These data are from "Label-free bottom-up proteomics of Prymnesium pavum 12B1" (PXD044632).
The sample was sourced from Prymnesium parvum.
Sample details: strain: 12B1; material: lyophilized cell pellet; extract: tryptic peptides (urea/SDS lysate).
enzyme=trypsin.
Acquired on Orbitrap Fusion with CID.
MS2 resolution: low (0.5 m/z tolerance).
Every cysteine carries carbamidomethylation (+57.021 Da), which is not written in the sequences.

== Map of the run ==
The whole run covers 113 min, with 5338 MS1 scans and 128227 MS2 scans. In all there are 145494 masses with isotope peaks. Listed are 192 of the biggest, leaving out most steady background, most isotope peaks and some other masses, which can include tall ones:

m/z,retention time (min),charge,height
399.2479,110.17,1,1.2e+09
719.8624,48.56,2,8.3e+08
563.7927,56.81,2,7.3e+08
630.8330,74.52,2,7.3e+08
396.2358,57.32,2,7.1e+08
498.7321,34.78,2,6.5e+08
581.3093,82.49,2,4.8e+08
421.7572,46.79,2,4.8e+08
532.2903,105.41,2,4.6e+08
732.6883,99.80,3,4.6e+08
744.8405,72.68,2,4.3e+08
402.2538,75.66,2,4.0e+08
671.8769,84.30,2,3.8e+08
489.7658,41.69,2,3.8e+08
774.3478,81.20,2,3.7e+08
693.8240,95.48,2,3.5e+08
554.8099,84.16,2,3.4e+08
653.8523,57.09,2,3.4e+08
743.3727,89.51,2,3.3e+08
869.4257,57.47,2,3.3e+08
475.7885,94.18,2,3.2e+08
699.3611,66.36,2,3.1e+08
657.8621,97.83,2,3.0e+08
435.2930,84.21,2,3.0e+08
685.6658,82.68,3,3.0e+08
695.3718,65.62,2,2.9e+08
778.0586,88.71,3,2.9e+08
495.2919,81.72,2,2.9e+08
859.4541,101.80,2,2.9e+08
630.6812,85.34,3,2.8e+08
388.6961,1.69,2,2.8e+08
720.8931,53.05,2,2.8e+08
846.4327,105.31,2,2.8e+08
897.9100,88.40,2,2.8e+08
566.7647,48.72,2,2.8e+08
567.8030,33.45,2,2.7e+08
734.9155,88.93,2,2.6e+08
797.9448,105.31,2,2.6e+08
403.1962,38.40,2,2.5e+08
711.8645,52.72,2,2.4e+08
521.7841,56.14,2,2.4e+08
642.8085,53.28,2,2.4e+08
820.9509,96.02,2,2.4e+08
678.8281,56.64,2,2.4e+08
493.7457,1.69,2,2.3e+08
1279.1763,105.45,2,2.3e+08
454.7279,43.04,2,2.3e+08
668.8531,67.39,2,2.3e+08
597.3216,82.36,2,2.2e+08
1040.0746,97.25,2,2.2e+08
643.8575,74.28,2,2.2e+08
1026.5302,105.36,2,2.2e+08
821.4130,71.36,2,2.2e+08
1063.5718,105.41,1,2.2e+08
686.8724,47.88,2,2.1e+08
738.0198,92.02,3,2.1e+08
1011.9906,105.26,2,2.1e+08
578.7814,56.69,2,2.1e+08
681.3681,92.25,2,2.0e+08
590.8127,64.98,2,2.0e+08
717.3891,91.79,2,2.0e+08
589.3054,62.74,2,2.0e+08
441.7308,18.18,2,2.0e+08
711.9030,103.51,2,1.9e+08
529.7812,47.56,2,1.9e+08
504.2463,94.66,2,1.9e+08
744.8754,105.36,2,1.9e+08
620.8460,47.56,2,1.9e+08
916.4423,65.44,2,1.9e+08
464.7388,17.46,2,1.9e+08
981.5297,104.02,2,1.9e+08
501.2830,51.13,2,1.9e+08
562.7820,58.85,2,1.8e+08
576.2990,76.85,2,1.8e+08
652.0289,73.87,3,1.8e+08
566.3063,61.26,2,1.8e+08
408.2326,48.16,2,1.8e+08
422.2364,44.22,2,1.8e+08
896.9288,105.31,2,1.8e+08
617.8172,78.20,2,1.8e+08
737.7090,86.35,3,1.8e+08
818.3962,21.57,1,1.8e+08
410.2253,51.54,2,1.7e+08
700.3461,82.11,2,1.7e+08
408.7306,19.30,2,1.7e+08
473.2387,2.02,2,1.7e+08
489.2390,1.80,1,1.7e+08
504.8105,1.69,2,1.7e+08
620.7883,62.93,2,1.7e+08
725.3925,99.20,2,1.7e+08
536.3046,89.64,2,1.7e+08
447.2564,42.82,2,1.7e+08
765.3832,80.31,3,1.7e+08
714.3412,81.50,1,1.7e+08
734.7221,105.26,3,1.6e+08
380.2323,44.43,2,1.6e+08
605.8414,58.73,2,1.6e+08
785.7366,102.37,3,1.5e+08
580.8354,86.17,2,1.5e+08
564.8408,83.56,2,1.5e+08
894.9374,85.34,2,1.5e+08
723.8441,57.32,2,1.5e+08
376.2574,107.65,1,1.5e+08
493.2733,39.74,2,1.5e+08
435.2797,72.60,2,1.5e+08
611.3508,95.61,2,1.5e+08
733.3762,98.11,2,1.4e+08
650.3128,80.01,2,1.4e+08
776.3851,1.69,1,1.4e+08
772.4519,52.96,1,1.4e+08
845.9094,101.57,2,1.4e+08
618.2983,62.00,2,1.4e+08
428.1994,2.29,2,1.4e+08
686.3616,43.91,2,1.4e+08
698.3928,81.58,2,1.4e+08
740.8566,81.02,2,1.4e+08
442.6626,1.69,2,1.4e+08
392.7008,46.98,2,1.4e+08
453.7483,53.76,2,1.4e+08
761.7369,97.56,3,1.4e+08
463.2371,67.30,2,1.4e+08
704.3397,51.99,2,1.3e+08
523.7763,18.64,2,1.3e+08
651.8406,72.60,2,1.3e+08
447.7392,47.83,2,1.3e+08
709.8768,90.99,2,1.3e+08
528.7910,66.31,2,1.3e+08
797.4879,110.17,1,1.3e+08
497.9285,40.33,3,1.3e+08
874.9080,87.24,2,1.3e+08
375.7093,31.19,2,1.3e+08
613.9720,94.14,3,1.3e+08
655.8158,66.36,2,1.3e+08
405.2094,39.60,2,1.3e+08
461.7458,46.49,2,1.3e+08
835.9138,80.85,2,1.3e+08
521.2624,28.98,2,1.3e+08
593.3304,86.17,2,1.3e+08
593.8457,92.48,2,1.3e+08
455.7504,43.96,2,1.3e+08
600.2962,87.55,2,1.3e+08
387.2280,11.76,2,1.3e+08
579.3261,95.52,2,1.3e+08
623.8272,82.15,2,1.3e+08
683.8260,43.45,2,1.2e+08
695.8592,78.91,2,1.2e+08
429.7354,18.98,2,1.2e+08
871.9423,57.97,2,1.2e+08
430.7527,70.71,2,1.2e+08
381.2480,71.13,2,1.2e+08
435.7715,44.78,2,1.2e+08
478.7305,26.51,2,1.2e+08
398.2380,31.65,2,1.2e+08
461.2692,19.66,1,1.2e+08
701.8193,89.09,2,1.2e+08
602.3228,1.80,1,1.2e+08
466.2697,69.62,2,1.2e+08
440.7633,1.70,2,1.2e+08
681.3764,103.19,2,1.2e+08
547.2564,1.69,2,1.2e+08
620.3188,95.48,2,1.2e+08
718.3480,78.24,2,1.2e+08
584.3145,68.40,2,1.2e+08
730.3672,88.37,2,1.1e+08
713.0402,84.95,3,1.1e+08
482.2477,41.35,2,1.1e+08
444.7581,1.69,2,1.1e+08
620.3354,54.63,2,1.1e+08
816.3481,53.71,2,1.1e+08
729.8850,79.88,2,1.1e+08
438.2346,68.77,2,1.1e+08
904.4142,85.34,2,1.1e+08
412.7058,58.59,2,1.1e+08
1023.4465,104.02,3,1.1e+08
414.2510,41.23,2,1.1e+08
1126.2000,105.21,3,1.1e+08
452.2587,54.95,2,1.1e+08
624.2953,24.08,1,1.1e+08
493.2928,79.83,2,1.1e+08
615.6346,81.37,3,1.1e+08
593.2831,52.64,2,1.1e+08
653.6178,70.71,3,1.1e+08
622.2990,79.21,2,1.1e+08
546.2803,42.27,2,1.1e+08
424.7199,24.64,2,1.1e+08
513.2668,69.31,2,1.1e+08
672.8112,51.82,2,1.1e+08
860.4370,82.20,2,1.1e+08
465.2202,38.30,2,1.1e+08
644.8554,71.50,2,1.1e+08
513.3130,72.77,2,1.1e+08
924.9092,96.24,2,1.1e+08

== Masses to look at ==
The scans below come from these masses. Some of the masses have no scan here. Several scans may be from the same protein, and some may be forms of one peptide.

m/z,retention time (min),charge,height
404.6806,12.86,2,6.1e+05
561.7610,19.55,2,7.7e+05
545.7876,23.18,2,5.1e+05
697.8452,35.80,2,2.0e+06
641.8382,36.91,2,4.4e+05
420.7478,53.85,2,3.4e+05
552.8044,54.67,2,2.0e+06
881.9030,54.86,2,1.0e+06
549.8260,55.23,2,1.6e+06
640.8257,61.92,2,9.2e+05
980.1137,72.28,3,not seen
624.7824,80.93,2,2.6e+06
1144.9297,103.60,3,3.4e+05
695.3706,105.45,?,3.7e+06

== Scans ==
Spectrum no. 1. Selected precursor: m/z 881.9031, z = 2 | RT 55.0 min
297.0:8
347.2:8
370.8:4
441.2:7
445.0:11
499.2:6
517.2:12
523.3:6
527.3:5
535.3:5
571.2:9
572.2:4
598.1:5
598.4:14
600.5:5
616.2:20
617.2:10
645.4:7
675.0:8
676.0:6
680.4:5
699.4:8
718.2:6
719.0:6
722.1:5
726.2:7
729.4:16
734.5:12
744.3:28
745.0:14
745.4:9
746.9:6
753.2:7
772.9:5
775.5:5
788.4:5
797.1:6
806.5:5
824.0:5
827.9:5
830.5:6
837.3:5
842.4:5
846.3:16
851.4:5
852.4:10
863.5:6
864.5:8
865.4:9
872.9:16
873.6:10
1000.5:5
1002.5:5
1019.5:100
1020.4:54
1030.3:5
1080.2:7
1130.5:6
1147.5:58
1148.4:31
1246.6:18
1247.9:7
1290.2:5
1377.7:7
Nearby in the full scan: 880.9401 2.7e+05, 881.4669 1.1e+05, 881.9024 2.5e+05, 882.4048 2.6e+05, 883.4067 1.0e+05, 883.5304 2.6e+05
Fragment annotation: y3+ +TAR at 347.2, y6+ +EEE at 734.5, y7+ +M at 865.4, y9+ +PG at 1019.5, y10+ +Q at 1147.5, y11+ +V at 1246.6, y12+ +M at 1377.7, y15++ +SGA at 797.1, b6+ at 517.2, b7+ +V at 616.2, b8+ +Q at 744.3, y9-NH3+ at 1002.5, b4-H2O+ at 297.0, b6-H2O+ at 499.2, b7-H2O+ at 598.4, b8-H2O+ at 726.2, precursor-H2O++ at 872.9, b7+ iso1 at 617.2, y9+ iso1 at 1020.4, y10+ iso1 at 1148.4
Ranked matches:
- VASGAMVQPGMEEETAR, probability 99%

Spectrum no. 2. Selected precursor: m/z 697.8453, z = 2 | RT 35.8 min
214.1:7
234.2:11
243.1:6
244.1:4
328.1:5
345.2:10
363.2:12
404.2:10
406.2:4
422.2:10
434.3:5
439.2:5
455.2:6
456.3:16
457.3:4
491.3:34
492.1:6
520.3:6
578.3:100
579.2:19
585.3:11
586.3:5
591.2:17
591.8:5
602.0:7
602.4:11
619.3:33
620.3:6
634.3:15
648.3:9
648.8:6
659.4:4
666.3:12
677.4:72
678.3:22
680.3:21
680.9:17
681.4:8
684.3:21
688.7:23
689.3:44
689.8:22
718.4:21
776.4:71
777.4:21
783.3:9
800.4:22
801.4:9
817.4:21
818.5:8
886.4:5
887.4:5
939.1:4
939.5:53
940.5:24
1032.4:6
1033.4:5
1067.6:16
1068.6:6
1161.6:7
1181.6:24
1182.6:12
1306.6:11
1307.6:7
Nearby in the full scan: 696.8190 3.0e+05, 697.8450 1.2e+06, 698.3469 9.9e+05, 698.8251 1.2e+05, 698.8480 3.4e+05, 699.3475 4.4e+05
Fragment annotation: y2+ +SK at 234.2, y3+ +E at 363.2, y4+ +A at 434.3, y5+ +G at 491.3, y6+ +S at 578.3, y7+ +V at 677.4, y8+ +V at 776.4, y9+ +Y at 939.5, y10+ +Q at 1067.6, y11+ +N at 1181.6, y12++ +N at 648.3, b2+ +VN at 214.1, b3+ +N at 328.1, b4+ +Q at 456.3, b5+ +Y at 619.3, b6+ +V at 718.4, b7+ +V at 817.4, b10+ +SGA at 1032.4, b11+ +E at 1161.6, y3-H2O+ at 345.2, y7-H2O+ at 659.4, b4-NH3+ at 439.2, b5-NH3+ at 602.4, b7-NH3+ at 800.4, b8-H2O+ at 886.4, b8-NH3+ at 887.4, a5+ or y11++ at 591.2, precursor-H2O++ at 689.3, b4+ iso1 at 457.3, y5+ iso1 at 492.1, y6+ iso1 at 579.2, b5+ iso1 at 620.3, y7+ iso1 at 678.3, y8+ iso1 at 777.4, b7-NH3+ iso1 at 801.4, b7+ iso1 at 818.5, y9+ iso1 at 940.5, b10+ iso1 at 1033.4, y10+ iso1 at 1068.6, y11+ iso1 at 1182.6
Ranked matches:
- VNNQYVVSGAESK, probability 99%

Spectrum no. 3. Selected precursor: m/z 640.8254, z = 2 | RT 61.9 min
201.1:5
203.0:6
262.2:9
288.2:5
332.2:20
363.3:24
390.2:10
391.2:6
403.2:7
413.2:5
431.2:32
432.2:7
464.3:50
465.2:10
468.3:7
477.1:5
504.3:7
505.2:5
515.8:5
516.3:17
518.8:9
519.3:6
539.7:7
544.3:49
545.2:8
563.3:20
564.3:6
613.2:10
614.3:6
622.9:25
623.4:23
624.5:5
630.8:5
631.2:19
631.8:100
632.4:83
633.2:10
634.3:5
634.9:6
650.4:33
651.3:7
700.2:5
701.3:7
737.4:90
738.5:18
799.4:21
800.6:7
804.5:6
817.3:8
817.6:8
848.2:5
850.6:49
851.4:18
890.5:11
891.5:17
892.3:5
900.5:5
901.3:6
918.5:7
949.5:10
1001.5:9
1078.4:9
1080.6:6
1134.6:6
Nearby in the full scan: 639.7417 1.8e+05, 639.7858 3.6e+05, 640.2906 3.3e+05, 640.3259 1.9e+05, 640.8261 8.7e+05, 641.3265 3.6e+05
Fragment annotation: y2+ +SR at 262.2, y3+ +T at 363.3, y4+ +T at 464.3, y5+ +V at 563.3, y6+ +S at 650.4, y7+ +S at 737.4, y8+ +L at 850.6, y9+ +V at 949.5, b2+ +MA at 203.0, b3+ +E at 332.2, b4+ +V at 431.2, b5+ +L at 544.3, b6+ +S at 631.2, b8+ +SV at 817.3, b9+ +T at 918.5, b4-H2O+ at 413.2, b8-H2O+ at 799.4, b9-H2O+ at 900.5, b10-H2O+ at 1001.5, a4+ at 403.2, a5+ at 516.3, a9+ at 890.5, precursor-H2O++ at 631.8, b4+ iso1 at 432.2, y4+ iso1 at 465.2, b5+ iso1 at 545.2, y5+ iso1 at 564.3, y6+ iso1 at 651.3, y7+ iso1 at 738.5, b8-H2O+ iso1 at 800.6, y8+ iso1 at 851.4
Ranked matches:
- MAEVLSSVTTSR, probability 99%

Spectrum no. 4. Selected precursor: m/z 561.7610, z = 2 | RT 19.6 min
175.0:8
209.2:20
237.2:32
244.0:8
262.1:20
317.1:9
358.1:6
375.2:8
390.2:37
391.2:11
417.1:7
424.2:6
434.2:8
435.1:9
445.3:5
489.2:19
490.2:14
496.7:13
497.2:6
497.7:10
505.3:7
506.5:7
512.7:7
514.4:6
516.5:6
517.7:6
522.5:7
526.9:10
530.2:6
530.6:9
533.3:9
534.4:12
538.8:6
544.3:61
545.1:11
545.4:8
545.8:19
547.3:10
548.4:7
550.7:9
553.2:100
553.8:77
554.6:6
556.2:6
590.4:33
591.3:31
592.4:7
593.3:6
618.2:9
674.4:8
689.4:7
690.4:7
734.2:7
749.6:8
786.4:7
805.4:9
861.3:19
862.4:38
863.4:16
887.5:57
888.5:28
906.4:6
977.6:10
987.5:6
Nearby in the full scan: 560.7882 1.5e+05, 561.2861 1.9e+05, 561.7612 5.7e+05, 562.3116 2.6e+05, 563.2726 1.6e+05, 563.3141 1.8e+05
Fragment annotation: y1+ +R at 175.0, y3+ +QS at 390.2, y4+ +V at 489.2, y5+ +T at 590.4, y6+ +V at 689.4, b4+ at 434.2, b5+ +V at 533.3, y7-H2O+ at 786.4, b2-H2O+ at 244.0, b2+ or y2+ at 262.1, b8+ or y8+ at 861.3, y3+ iso1 at 391.2
Ranked matches:
- CTGDVTVQSR, probability 99%

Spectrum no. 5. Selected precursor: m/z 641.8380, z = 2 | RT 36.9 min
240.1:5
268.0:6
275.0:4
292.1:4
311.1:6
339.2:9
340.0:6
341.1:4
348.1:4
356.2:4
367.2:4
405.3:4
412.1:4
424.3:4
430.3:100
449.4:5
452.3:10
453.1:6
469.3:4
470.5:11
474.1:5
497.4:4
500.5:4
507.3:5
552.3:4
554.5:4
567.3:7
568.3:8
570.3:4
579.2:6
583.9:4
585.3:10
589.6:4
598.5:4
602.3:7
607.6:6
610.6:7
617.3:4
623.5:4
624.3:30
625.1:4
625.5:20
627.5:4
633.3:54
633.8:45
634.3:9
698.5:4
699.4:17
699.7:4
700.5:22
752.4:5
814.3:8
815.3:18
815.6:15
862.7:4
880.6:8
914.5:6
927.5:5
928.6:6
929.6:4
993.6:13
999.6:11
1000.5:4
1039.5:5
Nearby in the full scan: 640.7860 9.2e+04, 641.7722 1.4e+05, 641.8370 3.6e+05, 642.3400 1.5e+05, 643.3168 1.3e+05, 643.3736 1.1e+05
Fragment annotation: y5+ at 602.3, y6+ +P at 699.4, y7+ +D at 814.3, y8+ +L at 927.5, b4+ at 356.2, b5+ +L at 469.3, y5-NH3+ at 585.3, b3-NH3+ at 268.0, b4-NH3+ at 339.2, b5-NH3+ at 452.3, b6-NH3+ at 567.3, precursor-H2O++ at 633.3
Ranked matches:
- QGVALDPQQQAK, probability 90%

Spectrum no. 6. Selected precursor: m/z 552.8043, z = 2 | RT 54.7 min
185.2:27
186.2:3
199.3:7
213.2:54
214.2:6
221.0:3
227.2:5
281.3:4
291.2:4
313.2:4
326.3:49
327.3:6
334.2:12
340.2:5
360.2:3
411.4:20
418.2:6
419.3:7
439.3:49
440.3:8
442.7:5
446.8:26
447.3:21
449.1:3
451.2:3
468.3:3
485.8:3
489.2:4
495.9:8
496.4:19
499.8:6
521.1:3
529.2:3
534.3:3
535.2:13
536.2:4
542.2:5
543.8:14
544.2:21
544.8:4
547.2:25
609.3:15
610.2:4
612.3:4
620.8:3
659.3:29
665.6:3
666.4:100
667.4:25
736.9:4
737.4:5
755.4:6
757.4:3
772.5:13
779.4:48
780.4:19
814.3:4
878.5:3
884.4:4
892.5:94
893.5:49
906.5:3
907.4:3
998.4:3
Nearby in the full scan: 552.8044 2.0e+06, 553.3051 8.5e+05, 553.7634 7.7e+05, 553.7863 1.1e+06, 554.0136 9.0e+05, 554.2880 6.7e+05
Fragment annotation: y3+ +SGK at 291.2, y6+ +CTG at 609.3, y7+ +G at 666.4, y8+ +I at 779.4, y9+ +L at 892.5, y9++ at 446.8, b2+ +IV at 213.2, b3+ +L at 326.3, b4+ +I at 439.3, b5+ +G at 496.4, b7+ +CT at 757.4, a2+ at 185.2, a4+ at 411.4, precursor-H2O++ at 543.8, b4+ iso1 at 440.3, y6+ iso1 at 610.2, y7+ iso1 at 667.4, y8+ iso1 at 780.4, y9+ iso1 at 893.5
Ranked matches:
- IVLIGCTGSGK, probability 99%

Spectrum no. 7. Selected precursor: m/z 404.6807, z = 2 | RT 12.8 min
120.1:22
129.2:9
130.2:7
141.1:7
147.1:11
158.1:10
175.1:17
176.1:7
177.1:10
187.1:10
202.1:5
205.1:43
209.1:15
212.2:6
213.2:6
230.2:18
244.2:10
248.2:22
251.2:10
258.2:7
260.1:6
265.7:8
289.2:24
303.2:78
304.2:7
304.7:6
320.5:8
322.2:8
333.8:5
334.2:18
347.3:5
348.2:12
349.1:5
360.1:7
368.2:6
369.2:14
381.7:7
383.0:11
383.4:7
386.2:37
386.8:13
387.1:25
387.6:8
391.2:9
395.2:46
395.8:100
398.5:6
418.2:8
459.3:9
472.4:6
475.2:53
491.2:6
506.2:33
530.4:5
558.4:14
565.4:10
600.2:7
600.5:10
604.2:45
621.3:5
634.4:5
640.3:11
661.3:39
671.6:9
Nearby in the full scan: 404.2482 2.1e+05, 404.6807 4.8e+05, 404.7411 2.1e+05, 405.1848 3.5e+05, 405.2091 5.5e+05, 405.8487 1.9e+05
Fragment annotation: y1+ +R at 175.1, y2+ +Q at 303.2, y3+ +D at 418.2, y4+ +G at 475.2, y5+ +E at 604.2, y6+ +G at 661.3, b2+ +FG at 205.1, b3+ +E at 334.2, b4+ +G at 391.2, b5+ +D at 506.2, y1-NH3+ at 158.1, b2-H2O+ at 187.1, a2+ at 177.1, precursor-H2O++ at 395.8
Ranked matches:
- FGEGDQR, probability 99%

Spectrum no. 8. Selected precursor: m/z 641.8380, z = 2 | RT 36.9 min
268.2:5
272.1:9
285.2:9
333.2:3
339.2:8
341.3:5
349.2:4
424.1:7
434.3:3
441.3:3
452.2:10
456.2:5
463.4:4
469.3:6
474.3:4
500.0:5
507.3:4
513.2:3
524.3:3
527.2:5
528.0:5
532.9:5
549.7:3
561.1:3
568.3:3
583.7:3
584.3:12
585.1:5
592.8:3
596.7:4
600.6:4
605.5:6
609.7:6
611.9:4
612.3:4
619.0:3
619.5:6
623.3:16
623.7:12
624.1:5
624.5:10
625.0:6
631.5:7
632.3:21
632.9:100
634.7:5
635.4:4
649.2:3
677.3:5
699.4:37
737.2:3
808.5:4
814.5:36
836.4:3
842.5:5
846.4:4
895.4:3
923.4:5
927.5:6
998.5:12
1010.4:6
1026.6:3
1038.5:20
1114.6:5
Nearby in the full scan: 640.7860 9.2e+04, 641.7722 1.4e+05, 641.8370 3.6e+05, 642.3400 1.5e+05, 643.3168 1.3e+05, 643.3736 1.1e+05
The same precursor as scan 5 and at about the same time. The peaks in common include scan 5's b5+, y6+, y7+ and y8+.
Fragment annotation: y4+ at 474.3, y6+ +PQ at 699.4, y7+ +D at 814.5, y8+ +L at 927.5, y9+ +A at 998.5, b3+ +QGV at 285.2, b5+ +AL at 469.3, b3-NH3+ at 268.2, b4-NH3+ at 339.2, b5-NH3+ at 452.2, a5+ at 441.3, b6+ or y5-H2O+ at 584.3, precursor-H2O++ at 632.9
Ranked matches:
- QGVALDPQQQAK, probability 99%

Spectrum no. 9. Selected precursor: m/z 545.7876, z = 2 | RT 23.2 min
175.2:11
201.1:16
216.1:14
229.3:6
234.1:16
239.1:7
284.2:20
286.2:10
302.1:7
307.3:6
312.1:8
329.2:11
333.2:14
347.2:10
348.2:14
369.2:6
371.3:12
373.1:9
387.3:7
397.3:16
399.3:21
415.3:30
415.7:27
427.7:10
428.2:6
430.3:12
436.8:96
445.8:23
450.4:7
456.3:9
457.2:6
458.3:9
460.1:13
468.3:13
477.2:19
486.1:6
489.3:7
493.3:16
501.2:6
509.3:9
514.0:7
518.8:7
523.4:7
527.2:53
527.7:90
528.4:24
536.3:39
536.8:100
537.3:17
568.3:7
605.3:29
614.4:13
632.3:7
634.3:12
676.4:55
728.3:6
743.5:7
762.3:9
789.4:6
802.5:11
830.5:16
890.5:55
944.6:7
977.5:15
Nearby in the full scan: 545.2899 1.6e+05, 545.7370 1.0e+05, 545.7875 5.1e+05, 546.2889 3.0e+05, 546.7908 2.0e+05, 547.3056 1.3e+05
Fragment annotation: y3+ +SNK at 348.2, y4+ +E at 477.2, y5+ +Q at 605.3, y6+ +A at 676.4, y7+ +L at 789.4, y8+ +T at 890.5, y8++ at 445.8, y9+ +S at 977.5, y9++ at 489.3, b2+ +IS at 201.1, b3+ +T at 302.1, b4+ +L at 415.3, b6+ +AQ at 614.4, b7+ +E at 743.5, b8+ +S at 830.5, b9+ +N at 944.6, y8-H2O++ at 436.8, b3-H2O+ at 284.2, b4-H2O+ at 397.3, b5-H2O+ at 468.3, a4+ at 387.3, a5+ at 458.3, a8+ at 802.5, precursor-H2O++ at 536.8
Ranked matches:
- ISTLAQESNK, probability 99%

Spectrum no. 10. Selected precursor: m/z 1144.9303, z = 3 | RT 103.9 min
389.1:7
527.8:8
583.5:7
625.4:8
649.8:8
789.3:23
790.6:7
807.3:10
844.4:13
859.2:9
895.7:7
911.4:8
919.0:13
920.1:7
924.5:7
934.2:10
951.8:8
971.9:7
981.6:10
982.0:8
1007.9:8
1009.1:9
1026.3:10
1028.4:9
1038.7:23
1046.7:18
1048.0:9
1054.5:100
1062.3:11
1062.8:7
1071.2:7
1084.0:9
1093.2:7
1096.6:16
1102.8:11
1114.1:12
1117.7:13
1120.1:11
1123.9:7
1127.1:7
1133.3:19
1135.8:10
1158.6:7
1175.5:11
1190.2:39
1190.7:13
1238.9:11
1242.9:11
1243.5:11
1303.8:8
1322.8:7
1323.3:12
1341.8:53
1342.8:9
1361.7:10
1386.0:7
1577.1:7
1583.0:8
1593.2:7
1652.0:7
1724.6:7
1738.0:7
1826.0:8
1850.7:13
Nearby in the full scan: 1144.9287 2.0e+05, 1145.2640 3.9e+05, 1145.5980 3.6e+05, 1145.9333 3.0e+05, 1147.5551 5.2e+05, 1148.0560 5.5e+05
Fragment annotation: y8+ at 789.3, y11+ +PPA at 1054.5, y11++ at 527.8, y17+ at 1583.0, y22++ at 1046.7, y23++ +V at 1096.6, b5+ at 583.5, b12+ at 1341.8, b16+ at 1738.0, b23++ at 1190.2, b24++ +P at 1238.9, b26++ +PA at 1322.8, b32++ at 1593.2, y4-NH3+ at 389.1, b12+ iso1 at 1342.8
Ranked matches:
- IKEVIPSCDVTVPVLSIGGGELDPPAPSAQSATK, probability 90%

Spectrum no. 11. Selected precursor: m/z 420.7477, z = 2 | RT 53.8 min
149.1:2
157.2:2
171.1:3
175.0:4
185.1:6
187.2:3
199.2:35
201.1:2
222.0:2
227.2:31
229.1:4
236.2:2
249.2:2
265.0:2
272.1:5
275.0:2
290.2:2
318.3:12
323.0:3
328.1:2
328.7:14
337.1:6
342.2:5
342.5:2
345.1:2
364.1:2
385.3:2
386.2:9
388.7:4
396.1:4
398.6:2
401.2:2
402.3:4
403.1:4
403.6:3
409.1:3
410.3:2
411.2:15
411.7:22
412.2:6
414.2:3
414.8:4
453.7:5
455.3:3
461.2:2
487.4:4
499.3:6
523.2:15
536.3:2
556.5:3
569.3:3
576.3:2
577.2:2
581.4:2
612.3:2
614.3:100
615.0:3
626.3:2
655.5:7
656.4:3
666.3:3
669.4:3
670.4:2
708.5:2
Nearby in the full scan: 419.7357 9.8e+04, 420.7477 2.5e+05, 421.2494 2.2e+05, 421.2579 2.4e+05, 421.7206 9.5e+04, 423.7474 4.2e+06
Fragment annotation: y3+ +NPR at 386.2, y4+ +L at 499.3, y5+ +D at 614.3, b2+ +LI at 227.2, b3+ +D at 342.2, b4+ +L at 455.3, b5+ +N at 569.3, b6+ +P at 666.3, a2+ at 199.2, precursor-H2O++ at 411.7
Ranked matches:
- LIDLNPR, probability 99%

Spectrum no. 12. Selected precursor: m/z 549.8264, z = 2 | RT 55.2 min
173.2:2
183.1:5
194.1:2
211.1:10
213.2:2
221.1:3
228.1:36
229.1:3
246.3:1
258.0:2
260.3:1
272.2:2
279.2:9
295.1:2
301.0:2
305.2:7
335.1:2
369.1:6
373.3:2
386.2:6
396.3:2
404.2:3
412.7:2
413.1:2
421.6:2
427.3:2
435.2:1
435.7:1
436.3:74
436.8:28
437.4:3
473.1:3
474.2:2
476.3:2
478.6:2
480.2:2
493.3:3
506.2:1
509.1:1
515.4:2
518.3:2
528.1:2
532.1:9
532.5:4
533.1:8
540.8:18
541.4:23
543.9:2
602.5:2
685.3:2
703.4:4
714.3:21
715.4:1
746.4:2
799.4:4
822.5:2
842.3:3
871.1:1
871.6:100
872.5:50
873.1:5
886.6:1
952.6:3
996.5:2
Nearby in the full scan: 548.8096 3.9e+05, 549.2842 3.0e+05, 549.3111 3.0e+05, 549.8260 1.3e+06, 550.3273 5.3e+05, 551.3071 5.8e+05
Fragment annotation: y5+ at 602.5, y6+ +T at 703.4, y8+ +PA at 871.6, y8++ at 436.3, y9++ +N at 493.3, b2+ +LN at 228.1, b4+ +PA at 396.3, b9+ at 952.6, b2-NH3+ at 211.1, precursor-H2O++ at 540.8, y8+ iso1 at 872.5
Ranked matches:
- LNPATQTILK, probability 99%

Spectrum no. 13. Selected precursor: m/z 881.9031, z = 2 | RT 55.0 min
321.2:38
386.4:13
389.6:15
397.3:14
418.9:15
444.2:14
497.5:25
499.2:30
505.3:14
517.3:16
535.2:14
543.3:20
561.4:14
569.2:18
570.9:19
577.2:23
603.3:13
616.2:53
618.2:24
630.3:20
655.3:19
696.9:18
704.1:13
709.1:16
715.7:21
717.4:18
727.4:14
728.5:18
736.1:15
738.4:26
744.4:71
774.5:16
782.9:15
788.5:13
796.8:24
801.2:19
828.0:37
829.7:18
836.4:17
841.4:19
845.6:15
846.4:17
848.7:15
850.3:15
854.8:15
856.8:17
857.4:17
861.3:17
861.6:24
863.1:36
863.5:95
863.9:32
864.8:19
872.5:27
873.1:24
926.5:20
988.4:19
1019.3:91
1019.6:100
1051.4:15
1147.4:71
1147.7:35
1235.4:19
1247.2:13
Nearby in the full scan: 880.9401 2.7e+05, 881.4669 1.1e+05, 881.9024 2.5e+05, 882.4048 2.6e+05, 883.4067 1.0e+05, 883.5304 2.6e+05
The same precursor as scan 1 and at about the same time. Shared peaks include that scan's b6+, b7+, b8+, y9+ and y10+.
Fragment annotation: y9+ at 1019.6, y10+ +Q at 1147.4, b6+ at 517.3, b7+ +V at 616.2, b8+ +Q at 744.4, b9+ +P at 841.4, y6-NH3+ at 717.4, b6-H2O+ at 499.2, precursor-H2O++ at 873.1
Ranked matches:
- VASGAMVQPGMEEETAR, probability 90%

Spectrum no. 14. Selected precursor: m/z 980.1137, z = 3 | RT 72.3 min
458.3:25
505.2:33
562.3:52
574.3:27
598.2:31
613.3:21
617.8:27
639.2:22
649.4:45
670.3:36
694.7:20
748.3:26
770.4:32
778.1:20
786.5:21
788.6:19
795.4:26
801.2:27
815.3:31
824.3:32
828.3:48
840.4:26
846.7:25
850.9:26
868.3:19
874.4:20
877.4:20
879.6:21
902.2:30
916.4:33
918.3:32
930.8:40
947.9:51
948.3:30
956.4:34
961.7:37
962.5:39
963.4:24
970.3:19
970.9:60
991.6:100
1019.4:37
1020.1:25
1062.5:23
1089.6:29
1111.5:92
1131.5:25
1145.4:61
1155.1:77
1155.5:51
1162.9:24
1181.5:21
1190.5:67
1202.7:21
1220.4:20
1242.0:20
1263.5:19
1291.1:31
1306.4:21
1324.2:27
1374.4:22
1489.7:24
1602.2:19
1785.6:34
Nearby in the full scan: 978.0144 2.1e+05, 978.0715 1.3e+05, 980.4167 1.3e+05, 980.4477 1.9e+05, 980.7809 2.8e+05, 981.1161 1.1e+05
Fragment annotation: y5+ at 505.2, y6+ +G at 562.3, y7+ +S at 649.4, y8+ +V at 748.3, y9+ +E at 877.4, y11+ +GG at 991.6, y12+ +A at 1062.5, y14+ +SA at 1220.4, y19++ at 828.3, y22++ +EGV at 970.9, y23++ +P at 1019.4, y25++ +PS at 1111.5, y26++ +S at 1155.1, y26+++ at 770.4, y27++ +A at 1190.5, b25++ at 1145.4, y14-H2O+ at 1202.7, b6-NH3+ at 613.3, b18-H2O++ at 850.9, a8+ at 786.5
Ranked matches:
- SEVNEASPSPEGVGHAAVSAAGGEVSGGSEGR, probability 90%

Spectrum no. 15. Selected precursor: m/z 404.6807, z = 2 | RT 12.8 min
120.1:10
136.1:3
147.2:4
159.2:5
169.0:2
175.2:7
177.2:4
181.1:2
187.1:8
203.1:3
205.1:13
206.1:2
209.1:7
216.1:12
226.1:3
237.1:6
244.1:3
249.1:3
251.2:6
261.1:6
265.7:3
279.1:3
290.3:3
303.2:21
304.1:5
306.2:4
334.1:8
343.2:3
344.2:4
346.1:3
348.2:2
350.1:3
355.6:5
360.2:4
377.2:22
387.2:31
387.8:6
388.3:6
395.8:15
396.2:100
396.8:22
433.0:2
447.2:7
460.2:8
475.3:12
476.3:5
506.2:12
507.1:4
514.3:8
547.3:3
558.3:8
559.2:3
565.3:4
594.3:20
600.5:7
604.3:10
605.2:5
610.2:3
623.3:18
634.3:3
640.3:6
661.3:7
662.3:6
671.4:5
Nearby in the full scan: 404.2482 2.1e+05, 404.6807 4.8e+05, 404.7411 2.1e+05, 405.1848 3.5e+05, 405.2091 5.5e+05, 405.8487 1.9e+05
Same precursor as scan 7 and at about the same time. The peaks in common include that scan's b2+, b3+, b5+, y1+, y2+, y4+, y5+ and y6+.
Fragment annotation: y1+ +R at 175.2, y2+ +Q at 303.2, y4+ +GD at 475.3, y5+ +E at 604.3, y6+ +G at 661.3, b2+ +FG at 205.1, b3+ +E at 334.1, b5+ +GD at 506.2, b6+ +Q at 634.3, b2-H2O+ at 187.1, a3+ at 306.2, precursor-H2O++ at 395.8, y4+ iso1 at 476.3, b5+ iso1 at 507.1, y5+ iso1 at 605.2
Ranked matches:
- FGEGDQR, probability 99%

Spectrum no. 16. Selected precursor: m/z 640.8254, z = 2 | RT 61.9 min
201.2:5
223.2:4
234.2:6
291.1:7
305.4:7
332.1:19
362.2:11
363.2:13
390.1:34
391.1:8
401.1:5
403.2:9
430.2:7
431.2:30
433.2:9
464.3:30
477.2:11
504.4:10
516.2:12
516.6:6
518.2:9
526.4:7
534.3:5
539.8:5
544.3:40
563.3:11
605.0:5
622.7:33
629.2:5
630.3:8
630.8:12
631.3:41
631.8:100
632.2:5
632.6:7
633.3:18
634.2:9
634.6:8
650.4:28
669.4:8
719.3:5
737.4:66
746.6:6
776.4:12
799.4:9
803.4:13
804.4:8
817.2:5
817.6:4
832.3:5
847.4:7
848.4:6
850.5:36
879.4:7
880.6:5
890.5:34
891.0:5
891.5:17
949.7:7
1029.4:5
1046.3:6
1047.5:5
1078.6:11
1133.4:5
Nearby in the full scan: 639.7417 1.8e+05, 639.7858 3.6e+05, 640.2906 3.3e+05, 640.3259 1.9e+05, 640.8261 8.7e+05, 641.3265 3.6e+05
The same precursor as scan 3 and at about the same time. Recurring here: scan 3's b6+, b8+, y3+, y4+, y5+, y6+, y7+ and y8+.
Fragment annotation: y3+ +TSR at 363.2, y4+ +T at 464.3, y5+ +V at 563.3, y6+ +S at 650.4, y7+ +S at 737.4, y8+ +L at 850.5, y10+ +EV at 1078.6, y10++ at 539.8, b3+ +MAE at 332.1, b4+ +V at 431.2, b5+ +L at 544.3, b6+ +S at 631.3, b8+ +SV at 817.6, y6-NH3+ at 633.3, b5-H2O+ at 526.4, b8-H2O+ at 799.4, a4+ at 403.2, precursor-H2O++ at 631.8, y6-NH3+ iso1 at 634.2
Ranked matches:
- MAEVLSSVTTSR, probability 99%

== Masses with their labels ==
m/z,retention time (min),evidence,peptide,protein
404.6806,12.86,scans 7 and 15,FGEGDQR,Activator of Hsp90 ATPase AHSA1-like N-terminal domain-containing protein (A0AB34JAZ9)
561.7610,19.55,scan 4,CTGDVTVQSR,Activator of Hsp90 ATPase AHSA1-like N-terminal domain-containing protein (A0AB34JAZ9)
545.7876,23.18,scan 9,ISTLAQESNK,DDRGK domain-containing protein 1 (A0AB34JF29)
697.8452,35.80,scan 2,VNNQYVVSGAESK,Activator of Hsp90 ATPase AHSA1-like N-terminal domain-containing protein (A0AB34JAZ9)
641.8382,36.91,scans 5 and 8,QGVALDPQQQAK,Ribosome biogenesis protein NOP53 (A0AB34IUT3)
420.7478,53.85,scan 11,LIDLNPR,DDRGK domain-containing protein 1 (A0AB34JF29)
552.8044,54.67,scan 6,IVLIGCTGSGK,G domain-containing protein (A0AB34IX16)
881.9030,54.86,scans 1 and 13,VASGAMVQPGMEEETAR,Uncharacterized protein (A0AB34I9H3)
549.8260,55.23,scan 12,LNPATQTILK,G domain-containing protein (A0AB34IX16)
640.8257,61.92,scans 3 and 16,MAEVLSSVTTSR,Uncharacterized protein (A0AB34I9H3)
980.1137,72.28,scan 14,SEVNEASPSPEGVGHAAVSAAGGEVSGGSEGR,Uncharacterized protein (A0AB34I9H3)
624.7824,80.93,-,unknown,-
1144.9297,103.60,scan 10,IKEVIPSCDVTVPVLSIGGGELDPPAPSAQSATK,G domain-containing protein (A0AB34IX16)
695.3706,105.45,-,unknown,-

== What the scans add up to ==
- Scans 1, 3, 13, 14 and 16: 3 peptides of Uncharacterized protein (AB1Y20_016899, A0AB34I9H3). These scans cover residues 274-290, 430-461 and 2236-2247 of its 2313 residues.
- Scans 2, 4, 7 and 15: 3 peptides of Activator of Hsp90 ATPase AHSA1-like N-terminal domain-containing protein (AB1Y20_003076, A0AB34JAZ9). These scans cover residues 4-10, 66-75 and 184-196 of its 335 residues.
- Scans 6, 10 and 12: 3 peptides of G domain-containing protein (AB1Y20_004717, A0AB34IX16). These scans cover residues 83-93, 214-223 and 271-304 of its 472 residues.
- Scans 9 and 11: 2 peptides of DDRGK domain-containing protein 1 (AB1Y20_022166, A0AB34JF29). These scans cover residues 307-323 of its 344 residues.